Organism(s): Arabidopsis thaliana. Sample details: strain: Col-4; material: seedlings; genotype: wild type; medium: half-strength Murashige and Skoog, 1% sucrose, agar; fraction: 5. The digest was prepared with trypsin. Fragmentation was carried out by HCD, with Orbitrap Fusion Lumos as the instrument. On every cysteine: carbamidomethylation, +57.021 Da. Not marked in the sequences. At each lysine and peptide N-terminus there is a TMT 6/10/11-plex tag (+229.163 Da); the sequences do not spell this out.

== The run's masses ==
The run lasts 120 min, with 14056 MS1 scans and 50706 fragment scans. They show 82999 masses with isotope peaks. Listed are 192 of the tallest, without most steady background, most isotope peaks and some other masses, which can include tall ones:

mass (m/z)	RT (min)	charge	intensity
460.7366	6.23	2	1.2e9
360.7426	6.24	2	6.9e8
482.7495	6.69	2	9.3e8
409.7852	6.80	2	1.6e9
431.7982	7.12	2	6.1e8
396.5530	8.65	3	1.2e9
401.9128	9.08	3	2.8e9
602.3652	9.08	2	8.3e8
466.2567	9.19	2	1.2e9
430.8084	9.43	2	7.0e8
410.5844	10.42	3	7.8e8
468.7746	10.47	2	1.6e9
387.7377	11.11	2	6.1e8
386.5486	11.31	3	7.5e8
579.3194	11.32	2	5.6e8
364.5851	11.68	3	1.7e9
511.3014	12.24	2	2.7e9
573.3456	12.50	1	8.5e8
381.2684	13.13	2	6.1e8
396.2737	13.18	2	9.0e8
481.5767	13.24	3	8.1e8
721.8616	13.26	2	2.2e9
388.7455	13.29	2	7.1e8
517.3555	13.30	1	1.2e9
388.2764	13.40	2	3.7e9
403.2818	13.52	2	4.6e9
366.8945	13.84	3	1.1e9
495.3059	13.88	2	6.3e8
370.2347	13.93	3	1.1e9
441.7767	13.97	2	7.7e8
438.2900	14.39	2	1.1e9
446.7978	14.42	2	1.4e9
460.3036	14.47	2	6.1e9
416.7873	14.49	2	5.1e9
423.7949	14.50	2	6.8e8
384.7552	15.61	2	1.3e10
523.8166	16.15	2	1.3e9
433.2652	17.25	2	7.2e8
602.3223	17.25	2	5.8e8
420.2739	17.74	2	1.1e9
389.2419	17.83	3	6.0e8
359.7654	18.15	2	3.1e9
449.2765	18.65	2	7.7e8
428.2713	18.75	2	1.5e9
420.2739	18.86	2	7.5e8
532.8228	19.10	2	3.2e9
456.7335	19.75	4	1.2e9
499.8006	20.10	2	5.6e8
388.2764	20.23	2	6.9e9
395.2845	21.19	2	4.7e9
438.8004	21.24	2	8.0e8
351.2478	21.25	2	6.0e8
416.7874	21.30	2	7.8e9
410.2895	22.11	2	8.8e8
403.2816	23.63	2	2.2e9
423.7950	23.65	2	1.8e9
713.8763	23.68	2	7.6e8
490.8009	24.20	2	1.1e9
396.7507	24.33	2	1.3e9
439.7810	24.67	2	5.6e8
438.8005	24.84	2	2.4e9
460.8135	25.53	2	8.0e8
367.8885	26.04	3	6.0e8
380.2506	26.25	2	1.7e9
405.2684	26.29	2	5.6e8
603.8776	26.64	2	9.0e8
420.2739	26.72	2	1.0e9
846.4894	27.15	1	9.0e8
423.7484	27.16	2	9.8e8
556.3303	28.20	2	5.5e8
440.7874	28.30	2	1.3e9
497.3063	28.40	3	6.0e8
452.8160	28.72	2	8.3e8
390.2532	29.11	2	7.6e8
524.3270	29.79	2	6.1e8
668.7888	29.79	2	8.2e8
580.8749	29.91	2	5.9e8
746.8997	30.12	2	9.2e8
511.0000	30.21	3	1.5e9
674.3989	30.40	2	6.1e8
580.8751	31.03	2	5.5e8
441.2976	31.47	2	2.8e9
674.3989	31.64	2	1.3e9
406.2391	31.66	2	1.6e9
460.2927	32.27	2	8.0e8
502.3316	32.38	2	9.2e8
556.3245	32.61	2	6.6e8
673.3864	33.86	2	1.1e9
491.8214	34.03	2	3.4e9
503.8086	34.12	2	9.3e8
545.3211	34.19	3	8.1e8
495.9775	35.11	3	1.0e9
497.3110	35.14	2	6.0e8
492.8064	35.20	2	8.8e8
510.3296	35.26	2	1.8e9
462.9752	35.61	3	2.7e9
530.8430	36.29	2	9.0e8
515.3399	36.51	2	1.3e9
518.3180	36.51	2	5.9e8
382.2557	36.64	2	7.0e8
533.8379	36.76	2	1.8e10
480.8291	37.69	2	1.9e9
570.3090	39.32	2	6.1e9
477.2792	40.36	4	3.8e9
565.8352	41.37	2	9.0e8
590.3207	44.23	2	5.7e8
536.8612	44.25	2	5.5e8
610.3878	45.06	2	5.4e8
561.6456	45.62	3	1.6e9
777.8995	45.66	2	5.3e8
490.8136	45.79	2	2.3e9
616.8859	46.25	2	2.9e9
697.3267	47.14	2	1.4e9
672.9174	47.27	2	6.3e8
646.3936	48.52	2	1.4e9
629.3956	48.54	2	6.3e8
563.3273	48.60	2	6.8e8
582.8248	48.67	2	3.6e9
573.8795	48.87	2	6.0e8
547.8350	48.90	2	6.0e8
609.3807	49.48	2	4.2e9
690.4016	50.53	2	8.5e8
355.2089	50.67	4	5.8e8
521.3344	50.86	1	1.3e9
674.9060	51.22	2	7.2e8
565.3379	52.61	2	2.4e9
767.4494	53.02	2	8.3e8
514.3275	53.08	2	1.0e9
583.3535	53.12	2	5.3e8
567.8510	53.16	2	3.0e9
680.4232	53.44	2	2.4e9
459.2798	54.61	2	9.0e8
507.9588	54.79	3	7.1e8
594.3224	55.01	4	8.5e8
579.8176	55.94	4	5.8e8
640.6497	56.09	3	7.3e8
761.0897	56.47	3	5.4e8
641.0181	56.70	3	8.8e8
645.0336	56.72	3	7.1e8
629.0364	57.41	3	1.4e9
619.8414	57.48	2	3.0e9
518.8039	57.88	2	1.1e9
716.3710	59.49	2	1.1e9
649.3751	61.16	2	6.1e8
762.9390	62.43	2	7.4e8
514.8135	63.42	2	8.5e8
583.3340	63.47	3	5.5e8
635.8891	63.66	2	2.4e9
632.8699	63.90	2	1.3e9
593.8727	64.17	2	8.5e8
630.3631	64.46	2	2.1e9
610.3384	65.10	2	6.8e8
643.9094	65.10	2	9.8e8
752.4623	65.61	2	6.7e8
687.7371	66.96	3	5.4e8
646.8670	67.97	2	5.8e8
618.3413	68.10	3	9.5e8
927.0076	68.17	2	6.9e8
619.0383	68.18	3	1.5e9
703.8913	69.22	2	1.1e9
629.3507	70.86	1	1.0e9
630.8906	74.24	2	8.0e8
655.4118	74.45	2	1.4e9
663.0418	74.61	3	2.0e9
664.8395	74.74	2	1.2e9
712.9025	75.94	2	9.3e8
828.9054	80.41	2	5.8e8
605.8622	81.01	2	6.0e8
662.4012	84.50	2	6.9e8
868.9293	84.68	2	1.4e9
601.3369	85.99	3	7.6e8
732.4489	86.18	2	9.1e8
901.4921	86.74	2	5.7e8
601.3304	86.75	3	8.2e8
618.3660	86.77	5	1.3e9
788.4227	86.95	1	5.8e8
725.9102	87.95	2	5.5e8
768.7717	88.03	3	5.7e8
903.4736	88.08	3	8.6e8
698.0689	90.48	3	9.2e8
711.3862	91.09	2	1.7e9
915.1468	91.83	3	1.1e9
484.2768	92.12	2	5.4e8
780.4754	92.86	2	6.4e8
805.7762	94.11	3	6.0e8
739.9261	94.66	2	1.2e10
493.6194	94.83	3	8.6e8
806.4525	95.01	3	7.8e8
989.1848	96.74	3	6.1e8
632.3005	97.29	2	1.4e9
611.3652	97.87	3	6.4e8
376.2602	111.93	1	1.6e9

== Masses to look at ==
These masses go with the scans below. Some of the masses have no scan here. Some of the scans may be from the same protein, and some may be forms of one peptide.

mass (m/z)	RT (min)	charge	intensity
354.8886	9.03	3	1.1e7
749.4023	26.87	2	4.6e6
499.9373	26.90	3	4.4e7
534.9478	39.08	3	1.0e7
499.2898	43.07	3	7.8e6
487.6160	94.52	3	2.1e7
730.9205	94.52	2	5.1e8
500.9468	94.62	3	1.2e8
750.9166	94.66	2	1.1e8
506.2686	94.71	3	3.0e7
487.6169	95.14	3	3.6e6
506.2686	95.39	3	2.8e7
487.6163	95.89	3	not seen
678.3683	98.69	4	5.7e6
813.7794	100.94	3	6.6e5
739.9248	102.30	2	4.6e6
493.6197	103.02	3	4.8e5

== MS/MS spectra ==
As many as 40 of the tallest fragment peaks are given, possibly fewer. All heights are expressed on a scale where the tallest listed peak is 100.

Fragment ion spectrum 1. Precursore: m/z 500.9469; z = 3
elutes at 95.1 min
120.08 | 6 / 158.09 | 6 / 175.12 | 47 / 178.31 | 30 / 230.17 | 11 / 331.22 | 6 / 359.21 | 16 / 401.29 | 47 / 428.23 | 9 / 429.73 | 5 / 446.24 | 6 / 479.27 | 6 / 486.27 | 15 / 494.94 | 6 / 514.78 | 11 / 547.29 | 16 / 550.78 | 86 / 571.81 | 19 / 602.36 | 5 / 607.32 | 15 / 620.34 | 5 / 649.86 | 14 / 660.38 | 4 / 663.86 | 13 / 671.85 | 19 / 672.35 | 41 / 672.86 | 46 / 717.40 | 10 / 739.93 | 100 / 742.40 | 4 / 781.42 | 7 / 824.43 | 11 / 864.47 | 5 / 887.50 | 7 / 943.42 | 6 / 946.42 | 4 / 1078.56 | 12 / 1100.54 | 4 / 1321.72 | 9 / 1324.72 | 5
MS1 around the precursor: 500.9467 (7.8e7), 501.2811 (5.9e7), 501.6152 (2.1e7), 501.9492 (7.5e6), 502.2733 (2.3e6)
Ranking:
- ESTLGFVDLLR and a sodium ion in place of a proton (+21.982 Da), position not fixed by the fragments, probable, 90%
Source protein: Ribulose bisphosphate carboxylase large chain (rbcL, O03042)
Explained peaks: F immonium 120.08; y1-NH3 158.09; y1 175.12; whole tag 230.17; a1 331.22; b1 359.21; y3 401.29; b2-H2O 428.23; b2 446.24; prec-H2O+++ 494.94; b3 547.29; y10++ 571.81; y5-NH3 620.34; b4 660.38; b5 717.40; y7-NH3 824.43; b6 864.47; b8 1100.54

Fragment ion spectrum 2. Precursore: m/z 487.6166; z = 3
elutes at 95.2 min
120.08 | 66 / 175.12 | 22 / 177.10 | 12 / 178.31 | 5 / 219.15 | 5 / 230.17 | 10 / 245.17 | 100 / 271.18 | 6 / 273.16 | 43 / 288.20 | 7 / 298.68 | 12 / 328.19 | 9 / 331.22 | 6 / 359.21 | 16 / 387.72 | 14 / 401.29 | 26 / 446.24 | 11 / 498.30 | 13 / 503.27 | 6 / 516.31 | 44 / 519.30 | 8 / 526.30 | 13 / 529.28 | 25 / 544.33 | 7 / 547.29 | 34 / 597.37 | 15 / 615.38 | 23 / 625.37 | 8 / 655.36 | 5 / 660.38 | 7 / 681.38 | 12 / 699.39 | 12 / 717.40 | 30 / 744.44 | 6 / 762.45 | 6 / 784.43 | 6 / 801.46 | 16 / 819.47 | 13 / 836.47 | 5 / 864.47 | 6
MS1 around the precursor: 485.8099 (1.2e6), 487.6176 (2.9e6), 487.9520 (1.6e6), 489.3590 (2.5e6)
Relative to scan 1, this peptide measures about 39.99 Da lighter. Shared peaks include scan 1's b1, b2, b3, b4, b5, b6, y1 and y3.
Ranking:
- ESTLGFVD[Dehydrated]LLR, likely, 80%
Source protein: Ribulose bisphosphate carboxylase large chain (rbcL, O03042), if the peptide is right
Explained peaks: F immonium 120.08; y1 175.12; whole tag 230.17; y2-NH3 271.18; y2 288.20; a1 331.22; b1 359.21; y3 401.29; b2 446.24; y4 498.30; a3 519.30; b3-H2O 529.28; b3 547.29; y5 597.37; b4 660.38; b5-H2O 699.39; b5 717.40; y6 744.44; y7-NH3 784.43; y7 801.46; a6 836.47; b6 864.47

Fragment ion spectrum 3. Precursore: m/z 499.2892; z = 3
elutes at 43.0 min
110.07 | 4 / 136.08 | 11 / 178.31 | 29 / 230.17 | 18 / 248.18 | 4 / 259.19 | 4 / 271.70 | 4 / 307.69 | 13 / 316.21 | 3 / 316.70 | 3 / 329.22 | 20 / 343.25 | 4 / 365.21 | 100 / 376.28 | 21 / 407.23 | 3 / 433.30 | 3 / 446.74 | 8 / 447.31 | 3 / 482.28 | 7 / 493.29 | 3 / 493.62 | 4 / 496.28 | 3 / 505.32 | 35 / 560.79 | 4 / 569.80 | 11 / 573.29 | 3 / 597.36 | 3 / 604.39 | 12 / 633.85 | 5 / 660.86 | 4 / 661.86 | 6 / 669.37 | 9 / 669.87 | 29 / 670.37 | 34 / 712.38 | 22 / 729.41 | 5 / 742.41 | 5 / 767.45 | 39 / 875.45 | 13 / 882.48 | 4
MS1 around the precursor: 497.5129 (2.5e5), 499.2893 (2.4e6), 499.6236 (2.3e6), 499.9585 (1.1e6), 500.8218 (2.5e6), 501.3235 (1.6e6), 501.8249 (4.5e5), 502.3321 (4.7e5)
Ranking:
- LRDDYVEK, confident, 99%
Source protein: Ribulose bisphosphate carboxylase large chain (rbcL, O03042)
Explained peaks: Y immonium 136.08; whole tag 230.17; b3++ 307.69; b1 343.25; b4++ 365.21; y1 376.28; b5++ 446.74; prec-H2O+++ 493.29; prec-NH3+++ 493.62; b6++ 496.28; y2 505.32; b7++ 560.79; b3-NH3 597.36; y3 604.39; b4-NH3 712.38; b4 729.41; y4 767.45; b5-NH3 875.45; y5 882.48

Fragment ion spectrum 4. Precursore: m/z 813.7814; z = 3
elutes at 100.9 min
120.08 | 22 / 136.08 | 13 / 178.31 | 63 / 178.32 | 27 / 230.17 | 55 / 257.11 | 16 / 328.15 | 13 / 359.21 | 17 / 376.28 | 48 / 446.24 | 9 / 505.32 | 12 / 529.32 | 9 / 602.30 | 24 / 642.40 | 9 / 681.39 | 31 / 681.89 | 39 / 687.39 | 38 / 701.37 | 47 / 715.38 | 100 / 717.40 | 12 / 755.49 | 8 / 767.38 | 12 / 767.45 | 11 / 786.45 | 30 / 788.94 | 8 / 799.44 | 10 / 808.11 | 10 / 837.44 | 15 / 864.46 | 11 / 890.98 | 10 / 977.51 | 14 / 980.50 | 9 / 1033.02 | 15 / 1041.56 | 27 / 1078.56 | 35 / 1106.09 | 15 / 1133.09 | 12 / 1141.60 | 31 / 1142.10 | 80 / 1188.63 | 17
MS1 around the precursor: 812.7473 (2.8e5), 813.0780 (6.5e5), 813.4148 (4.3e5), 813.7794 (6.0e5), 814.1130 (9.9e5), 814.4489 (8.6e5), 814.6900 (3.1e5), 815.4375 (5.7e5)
Against scan 3, the neutral mass is about 943.48 Da heavier. Recurring here: scan 3's y1, y2 and y4.
Ranking:
- ESTLGFVDLLRD[Dehydrated]DYVEK, possible, 55%
- ESTLGFVDLLRDD[Dehydrated]YVEK, unlikely, 30%
Source protein: Ribulose bisphosphate carboxylase large chain (rbcL, O03042)
Explained peaks under the best match: F immonium 120.08; Y immonium 136.08; whole tag 230.17; b1 359.21; y1 376.28; b2 446.24; y2 505.32; y9++ 681.39; y9++ M+1 681.89; b5 717.40; y4 767.45; prec-NH3+++ 808.11; b6 864.46; b8 1078.56

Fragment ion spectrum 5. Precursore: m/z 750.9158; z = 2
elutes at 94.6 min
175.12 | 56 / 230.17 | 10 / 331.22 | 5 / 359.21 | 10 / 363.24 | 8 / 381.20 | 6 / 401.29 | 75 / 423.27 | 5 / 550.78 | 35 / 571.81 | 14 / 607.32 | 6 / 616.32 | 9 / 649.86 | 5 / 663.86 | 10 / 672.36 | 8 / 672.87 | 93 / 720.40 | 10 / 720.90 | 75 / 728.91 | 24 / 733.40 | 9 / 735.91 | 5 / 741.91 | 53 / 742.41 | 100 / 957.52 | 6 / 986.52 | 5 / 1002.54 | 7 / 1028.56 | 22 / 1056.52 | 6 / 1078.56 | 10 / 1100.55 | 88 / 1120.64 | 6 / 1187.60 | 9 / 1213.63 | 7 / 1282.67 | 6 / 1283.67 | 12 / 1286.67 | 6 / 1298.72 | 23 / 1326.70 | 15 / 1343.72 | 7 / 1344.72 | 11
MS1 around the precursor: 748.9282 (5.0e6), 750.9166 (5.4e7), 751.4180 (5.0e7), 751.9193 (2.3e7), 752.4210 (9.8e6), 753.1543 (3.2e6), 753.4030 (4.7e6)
Ranking:
- ESTLGFVDLLR with a sodium ion in place of a proton (+21.982 Da); the site is not settled, unlikely, 25%
Source protein: Ribulose bisphosphate carboxylase large chain (rbcL, O03042), if the peptide is right
Explained peaks: y1 175.12; whole tag 230.17; b1 381.20; y3 401.29; prec-H2O++ 741.91; prec-NH3++ 742.41; b8 1100.55; y10 1120.64; b9 1213.63

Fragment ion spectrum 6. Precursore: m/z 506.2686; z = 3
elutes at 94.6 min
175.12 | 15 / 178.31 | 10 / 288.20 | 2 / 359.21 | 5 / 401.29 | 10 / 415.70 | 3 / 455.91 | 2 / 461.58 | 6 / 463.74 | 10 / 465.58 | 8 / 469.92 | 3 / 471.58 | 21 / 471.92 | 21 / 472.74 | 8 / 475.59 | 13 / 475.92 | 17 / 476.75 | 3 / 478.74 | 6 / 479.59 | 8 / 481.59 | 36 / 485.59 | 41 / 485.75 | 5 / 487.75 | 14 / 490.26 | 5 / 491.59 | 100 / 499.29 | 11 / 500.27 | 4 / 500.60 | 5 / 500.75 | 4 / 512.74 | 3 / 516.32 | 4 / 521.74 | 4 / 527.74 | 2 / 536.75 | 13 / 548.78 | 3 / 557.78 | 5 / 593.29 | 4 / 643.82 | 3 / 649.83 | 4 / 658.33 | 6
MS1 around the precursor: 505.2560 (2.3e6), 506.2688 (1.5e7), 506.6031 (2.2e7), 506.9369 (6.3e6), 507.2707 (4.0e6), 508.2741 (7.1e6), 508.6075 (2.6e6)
Ranking:
- ESTLGFVDLLR + a calcium ion in place of two protons (+37.947 Da) (site open), unlikely, 35%
Source protein: Ribulose bisphosphate carboxylase large chain (rbcL, O03042), if the peptide is right
Explained peaks: y1 175.12; y2 288.20; b1 359.21; y3 401.29; y8-H2O++ 476.75; y8++ 485.75; prec-H2O+++ 500.27; prec-NH3+++ 500.60

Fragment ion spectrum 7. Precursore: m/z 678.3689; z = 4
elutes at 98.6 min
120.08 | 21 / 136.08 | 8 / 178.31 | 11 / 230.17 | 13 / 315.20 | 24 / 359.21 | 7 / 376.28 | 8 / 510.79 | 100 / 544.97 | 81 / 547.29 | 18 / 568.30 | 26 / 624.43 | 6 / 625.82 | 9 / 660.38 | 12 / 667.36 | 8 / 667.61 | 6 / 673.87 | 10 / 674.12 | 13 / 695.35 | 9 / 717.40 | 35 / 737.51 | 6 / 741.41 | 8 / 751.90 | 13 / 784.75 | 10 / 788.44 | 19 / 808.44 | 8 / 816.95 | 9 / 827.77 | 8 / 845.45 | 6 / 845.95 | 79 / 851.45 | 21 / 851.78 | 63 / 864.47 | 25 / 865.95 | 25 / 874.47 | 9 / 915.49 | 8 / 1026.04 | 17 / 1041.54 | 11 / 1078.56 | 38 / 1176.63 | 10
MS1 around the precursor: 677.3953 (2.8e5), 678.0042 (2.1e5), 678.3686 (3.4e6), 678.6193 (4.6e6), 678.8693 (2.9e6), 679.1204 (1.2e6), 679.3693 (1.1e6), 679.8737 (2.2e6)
Relative to scan 1, this peptide measures about 1209.63 Da heavier. Shared peaks include scan 1's b1, b3, b4, b5 and b6. Moved by the same mass, divided by the ion's charge: that scan's y10++ to 1176.63 (y18++ here).
Ranking:
- ESTLGFVDLLRDDYVEKD[Dehydrated]R, probable, 85%
Source protein: Ribulose bisphosphate carboxylase large chain (rbcL, O03042)
Explained peaks: F immonium 120.08; Y immonium 136.08; whole tag 230.17; y3++ 315.20; b1 359.21; y6++ 510.79; y11+++ 544.97; b3 547.29; y7++ 568.30; y8++ 625.82; b4 660.38; prec-H2O++++ 673.87; prec-NH3++++ 674.12; y9-NH3++ 695.35; b5 717.40; y4-NH3 741.41; y10-NH3++ 751.90; y18+++ 784.75; b12++ 788.44; y11-NH3++ 808.44; y11++ 816.95; b13++ 845.95; b6 864.47; y12-NH3++ 865.95; y12++ 874.47; y13-NH3++ 915.49; y15++ 1026.04; b16++ 1041.54; b8 1078.56; y18++ 1176.63

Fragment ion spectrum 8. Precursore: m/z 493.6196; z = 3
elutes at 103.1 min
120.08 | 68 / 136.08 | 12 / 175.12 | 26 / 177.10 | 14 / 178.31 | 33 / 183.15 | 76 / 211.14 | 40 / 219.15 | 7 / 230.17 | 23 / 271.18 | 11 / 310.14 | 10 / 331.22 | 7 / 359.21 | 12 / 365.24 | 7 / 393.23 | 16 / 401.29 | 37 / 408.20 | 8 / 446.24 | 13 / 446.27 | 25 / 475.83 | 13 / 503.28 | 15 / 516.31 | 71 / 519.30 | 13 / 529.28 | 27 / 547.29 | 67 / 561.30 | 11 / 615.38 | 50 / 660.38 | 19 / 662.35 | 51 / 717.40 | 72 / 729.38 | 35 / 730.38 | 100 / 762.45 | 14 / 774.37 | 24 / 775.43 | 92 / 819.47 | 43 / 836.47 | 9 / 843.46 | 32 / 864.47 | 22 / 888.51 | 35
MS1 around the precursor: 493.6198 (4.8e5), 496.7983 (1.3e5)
Relative to scan 1, this peptide measures about 21.98 Da lighter. Shared peaks include scan 1's b1, b2, b3, b4, b5, b6, y1 and y3.
Ranking:
- ESTLGFVDLLR, confident, 99%
Source protein: Ribulose bisphosphate carboxylase large chain (rbcL, O03042)
Explained peaks: F immonium 120.08; y1 175.12; whole tag 230.17; y2-NH3 271.18; a1 331.22; b1 359.21; y3 401.29; b2 446.24; y4 516.31; a3 519.30; b3-H2O 529.28; b3 547.29; y5 615.38; b4 660.38; b5 717.40; y6 762.45; y7 819.47; a6 836.47; b6 864.47

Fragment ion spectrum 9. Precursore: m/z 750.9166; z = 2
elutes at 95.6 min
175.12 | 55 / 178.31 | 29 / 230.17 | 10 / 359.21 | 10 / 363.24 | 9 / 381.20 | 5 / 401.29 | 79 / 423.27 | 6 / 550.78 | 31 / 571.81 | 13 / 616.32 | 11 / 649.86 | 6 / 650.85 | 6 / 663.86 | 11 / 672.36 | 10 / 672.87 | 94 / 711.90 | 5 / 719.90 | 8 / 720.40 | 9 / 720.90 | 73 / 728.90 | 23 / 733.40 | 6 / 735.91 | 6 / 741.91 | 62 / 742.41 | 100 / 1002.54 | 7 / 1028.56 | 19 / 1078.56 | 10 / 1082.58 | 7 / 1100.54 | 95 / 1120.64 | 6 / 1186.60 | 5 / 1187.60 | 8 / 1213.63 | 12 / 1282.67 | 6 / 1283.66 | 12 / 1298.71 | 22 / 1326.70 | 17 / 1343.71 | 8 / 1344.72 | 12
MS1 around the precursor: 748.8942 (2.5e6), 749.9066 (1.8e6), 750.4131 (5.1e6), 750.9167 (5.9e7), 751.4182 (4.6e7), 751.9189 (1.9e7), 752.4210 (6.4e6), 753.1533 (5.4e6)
Ranking:
- ESTLGFVDLLR + a sodium ion in place of a proton (+21.982 Da) (site open), unlikely, 35%
Source protein: Ribulose bisphosphate carboxylase large chain (rbcL, O03042), if the peptide is right
Explained peaks: y1 175.12; whole tag 230.17; b1 381.20; y3 401.29; prec-H2O++ 741.91; prec-NH3++ 742.41; b8 1100.54; y10 1120.64; b9 1213.63

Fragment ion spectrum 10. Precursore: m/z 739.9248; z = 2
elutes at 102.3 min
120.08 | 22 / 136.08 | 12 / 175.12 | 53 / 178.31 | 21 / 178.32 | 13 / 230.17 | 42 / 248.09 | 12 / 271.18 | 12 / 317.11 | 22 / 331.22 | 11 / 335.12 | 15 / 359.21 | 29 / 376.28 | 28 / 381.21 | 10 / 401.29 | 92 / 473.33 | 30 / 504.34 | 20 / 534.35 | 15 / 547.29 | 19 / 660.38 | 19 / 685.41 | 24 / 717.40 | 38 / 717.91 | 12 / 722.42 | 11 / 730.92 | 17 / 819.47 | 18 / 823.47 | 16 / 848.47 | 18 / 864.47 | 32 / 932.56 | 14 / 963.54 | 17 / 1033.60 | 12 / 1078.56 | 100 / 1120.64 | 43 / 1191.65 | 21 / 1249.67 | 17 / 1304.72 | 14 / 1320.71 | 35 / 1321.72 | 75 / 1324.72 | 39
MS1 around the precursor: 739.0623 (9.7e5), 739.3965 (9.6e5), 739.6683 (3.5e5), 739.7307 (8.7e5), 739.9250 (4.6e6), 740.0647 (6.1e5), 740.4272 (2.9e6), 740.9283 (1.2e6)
Same neutral mass as scan 8, in a different charge state. Shared peaks include scan 8's b1, b3, b4, b5, b6, y1, y3 and y7.
Ranking:
- ESTLGFVDLLR, confident, 99%
Source protein: Ribulose bisphosphate carboxylase large chain (rbcL, O03042)
Explained peaks: F immonium 120.08; y1 175.12; whole tag 230.17; y2-NH3 271.18; a1 331.22; b1 359.21; y3 401.29; b3 547.29; b4 660.38; b5 717.40; prec-H2O++ 730.92; y7 819.47; b6 864.47; y8 932.56; b7 963.54; y9 1033.60; b8 1078.56; y10 1120.64; b9 1191.65

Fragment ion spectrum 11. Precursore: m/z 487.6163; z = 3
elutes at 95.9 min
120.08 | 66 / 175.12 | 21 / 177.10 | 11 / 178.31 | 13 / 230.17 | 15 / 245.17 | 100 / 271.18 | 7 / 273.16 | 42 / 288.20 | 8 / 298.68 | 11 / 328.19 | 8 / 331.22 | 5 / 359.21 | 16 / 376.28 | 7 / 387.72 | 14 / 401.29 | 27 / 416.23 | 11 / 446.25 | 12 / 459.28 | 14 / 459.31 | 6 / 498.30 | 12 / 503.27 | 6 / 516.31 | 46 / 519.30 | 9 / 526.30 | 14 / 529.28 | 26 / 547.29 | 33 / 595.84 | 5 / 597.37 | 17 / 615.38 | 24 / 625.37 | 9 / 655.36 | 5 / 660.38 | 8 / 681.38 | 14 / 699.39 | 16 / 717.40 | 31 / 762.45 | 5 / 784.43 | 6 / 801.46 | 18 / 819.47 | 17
Ranking: no reliable match

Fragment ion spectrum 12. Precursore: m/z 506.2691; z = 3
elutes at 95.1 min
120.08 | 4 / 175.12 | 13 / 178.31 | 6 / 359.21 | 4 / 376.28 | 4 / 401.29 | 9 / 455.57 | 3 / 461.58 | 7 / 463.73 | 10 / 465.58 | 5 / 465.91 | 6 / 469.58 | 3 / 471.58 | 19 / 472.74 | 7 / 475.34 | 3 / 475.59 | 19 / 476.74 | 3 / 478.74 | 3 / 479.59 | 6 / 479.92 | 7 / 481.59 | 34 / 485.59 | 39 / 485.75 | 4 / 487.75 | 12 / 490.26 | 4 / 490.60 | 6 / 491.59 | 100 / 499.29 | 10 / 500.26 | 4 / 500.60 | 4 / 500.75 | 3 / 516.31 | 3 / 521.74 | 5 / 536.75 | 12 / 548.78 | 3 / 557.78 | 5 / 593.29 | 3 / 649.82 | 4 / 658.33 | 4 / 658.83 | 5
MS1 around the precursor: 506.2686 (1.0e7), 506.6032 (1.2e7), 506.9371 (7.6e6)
Ranking: unassigned

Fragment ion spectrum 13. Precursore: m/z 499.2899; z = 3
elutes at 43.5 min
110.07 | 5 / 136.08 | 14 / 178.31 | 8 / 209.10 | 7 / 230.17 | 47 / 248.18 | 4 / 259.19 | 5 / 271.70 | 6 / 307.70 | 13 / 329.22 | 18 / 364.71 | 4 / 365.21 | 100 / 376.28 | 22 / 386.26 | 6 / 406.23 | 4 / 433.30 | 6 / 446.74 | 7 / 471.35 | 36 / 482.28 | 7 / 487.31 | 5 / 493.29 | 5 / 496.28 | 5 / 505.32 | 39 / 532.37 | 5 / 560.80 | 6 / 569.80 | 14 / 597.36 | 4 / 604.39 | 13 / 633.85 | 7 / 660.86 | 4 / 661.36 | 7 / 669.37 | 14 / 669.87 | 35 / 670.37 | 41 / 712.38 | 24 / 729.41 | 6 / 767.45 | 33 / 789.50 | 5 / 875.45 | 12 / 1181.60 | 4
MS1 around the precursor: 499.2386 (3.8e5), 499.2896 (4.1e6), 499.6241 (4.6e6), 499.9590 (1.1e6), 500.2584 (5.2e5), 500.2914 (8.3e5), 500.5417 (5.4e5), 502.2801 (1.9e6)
Same precursor as scan 3. Shared peaks include that scan's b4++, b5++, b6++, b7++, y1, y2, y3 and y4.
Ranking:
- LRDDYVEK, confident, 99%
Source protein: Ribulose bisphosphate carboxylase large chain (rbcL, O03042)
Explained peaks: Y immonium 136.08; whole tag 230.17; b3++ 307.70; b4++ 365.21; y1 376.28; b5++ 446.74; y2-H2O 487.31; prec-H2O+++ 493.29; b6++ 496.28; y2 505.32; b7++ 560.80; b3-NH3 597.36; y3 604.39; b4-NH3 712.38; b4 729.41; y4 767.45; b5-NH3 875.45

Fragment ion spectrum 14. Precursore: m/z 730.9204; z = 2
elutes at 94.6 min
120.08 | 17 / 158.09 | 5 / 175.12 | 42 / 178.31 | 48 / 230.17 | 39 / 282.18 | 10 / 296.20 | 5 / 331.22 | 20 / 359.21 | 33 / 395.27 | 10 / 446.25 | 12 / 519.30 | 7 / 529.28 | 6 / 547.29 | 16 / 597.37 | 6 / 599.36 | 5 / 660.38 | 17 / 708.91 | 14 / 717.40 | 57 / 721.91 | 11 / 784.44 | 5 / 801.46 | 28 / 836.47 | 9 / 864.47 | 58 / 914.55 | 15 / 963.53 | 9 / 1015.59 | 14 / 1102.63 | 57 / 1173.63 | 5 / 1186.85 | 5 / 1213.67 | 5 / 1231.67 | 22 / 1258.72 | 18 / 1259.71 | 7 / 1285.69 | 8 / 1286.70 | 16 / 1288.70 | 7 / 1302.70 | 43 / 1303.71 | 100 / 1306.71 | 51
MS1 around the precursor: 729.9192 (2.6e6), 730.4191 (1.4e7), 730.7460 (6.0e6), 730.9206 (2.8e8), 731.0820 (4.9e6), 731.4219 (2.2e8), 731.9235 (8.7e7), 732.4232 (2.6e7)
Compared with scan 10, this peptide measures about 18.01 Da lighter. Shared peaks include scan 10's b1, b3, b4, b5, b6, b7 and y1. Shifted by that mass: that scan's b9 to 1173.63, y7 to 801.46, y8 to 914.55, y9 to 1015.59, y10 to 1102.63.
Ranking:
- ESTLGFVD[Dehydrated]LLR, probable, 85%
Source protein: Ribulose bisphosphate carboxylase large chain (rbcL, O03042)
Explained peaks: F immonium 120.08; y1-NH3 158.09; y1 175.12; whole tag 230.17; a1 331.22; b1 359.21; b2 446.25; a3 519.30; b3-H2O 529.28; b3 547.29; y5 597.37; b4 660.38; b5 717.40; prec-H2O++ 721.91; y7-NH3 784.44; y7 801.46; a6 836.47; b6 864.47; y8 914.55; b7 963.53; y9 1015.59; y10 1102.63; b9 1173.63

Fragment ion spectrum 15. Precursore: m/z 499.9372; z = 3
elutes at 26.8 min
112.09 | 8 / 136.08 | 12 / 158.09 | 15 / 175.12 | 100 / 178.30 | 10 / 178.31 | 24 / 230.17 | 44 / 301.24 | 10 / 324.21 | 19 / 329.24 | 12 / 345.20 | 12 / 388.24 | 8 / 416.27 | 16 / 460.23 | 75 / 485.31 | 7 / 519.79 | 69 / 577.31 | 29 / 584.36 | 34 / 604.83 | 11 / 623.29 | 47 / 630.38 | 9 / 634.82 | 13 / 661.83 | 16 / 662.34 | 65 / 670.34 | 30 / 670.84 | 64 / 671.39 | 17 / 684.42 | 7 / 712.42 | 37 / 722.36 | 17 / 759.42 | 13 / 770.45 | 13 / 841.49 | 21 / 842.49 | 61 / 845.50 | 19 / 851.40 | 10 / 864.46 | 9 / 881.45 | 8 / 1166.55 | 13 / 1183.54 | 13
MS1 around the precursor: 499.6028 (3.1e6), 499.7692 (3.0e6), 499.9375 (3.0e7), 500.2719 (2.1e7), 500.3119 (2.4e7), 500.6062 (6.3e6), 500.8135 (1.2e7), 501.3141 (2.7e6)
Ranking:
- DDYVEKDR, confident, 99%
Source protein: Ribulose bisphosphate carboxylase large chain (rbcL, O03042)
Explained peaks: R-NH3 immonium 112.09; Y immonium 136.08; y1-NH3 158.09; y1 175.12; whole tag 230.17; y3++ 324.21; b1 345.20; b2 460.23; y6++ 519.79; y7++ 577.31; b6++ 604.83; b3 623.29; y3-NH3 630.38; b7++ 662.34; b4 722.36; y4-NH3 759.42; b5 851.40

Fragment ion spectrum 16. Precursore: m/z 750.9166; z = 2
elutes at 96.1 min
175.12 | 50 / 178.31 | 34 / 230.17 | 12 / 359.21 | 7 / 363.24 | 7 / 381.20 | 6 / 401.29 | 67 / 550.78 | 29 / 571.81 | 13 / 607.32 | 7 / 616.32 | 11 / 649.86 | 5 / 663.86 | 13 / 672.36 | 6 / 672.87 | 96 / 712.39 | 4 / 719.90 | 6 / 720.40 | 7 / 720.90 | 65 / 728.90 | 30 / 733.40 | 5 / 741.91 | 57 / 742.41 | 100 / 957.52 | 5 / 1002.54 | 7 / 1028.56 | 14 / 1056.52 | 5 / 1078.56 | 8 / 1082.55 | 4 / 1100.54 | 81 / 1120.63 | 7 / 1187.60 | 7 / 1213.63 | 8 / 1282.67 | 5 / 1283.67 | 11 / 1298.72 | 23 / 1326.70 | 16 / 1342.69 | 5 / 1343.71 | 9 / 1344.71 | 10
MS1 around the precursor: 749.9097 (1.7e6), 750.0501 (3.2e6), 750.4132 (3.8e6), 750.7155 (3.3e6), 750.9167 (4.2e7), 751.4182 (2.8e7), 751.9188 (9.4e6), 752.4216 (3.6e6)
Ranking:
- ESTLGFVDLLR and a sodium ion in place of a proton (+21.982 Da), position not fixed by the fragments, unlikely, 25%
Source protein: Ribulose bisphosphate carboxylase large chain (rbcL, O03042), if the peptide is right
Explained peaks: y1 175.12; whole tag 230.17; b1 359.21; y3 401.29; y10++ 571.81; prec-H2O++ 741.91; prec-NH3++ 742.41; b8 1100.54; b9 1213.63

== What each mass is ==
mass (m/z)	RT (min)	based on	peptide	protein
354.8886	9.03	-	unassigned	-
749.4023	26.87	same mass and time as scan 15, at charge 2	DDYVEKDR	rbcL
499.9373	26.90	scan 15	DDYVEKDR	rbcL
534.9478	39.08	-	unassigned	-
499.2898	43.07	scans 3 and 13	LRDDYVEK	rbcL
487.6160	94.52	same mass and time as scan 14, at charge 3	ESTLGFVD[Dehydrated]LLR	rbcL
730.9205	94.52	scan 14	ESTLGFVD[Dehydrated]LLR	rbcL
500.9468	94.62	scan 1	ESTLGFVDLLR with a sodium ion in place of a proton (+21.982 Da); the site is not settled	rbcL
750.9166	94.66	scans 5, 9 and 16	ESTLGFVDLLR with a sodium ion in place of a proton (+21.982 Da) (unlocalised) (only a guess)	rbcL, if the peptide is right
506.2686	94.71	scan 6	ESTLGFVDLLR with a calcium ion in place of two protons (+37.947 Da); the site is not settled (only a guess)	rbcL, if the peptide is right
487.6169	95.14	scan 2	ESTLGFVD[Dehydrated]LLR (uncertain)	rbcL, if the peptide is right
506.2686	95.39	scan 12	unassigned	-
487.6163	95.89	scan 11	unassigned	-
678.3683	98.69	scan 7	ESTLGFVDLLRDDYVEKD[Dehydrated]R	rbcL
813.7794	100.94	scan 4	ESTLGFVDLLRD[Dehydrated]DYVEK (site uncertain)	rbcL
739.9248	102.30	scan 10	ESTLGFVDLLR	rbcL
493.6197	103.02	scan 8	ESTLGFVDLLR	rbcL

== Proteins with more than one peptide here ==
- Scans 1, 3, 4, 7, 8, 10, 13, 14 and 15: 5 peptides of Ribulose bisphosphate carboxylase large chain (rbcL, O03042). These scans cover residues 340-358 of its 479 residues. Scans 2, 5, 6, 9 and 16 may belong here too.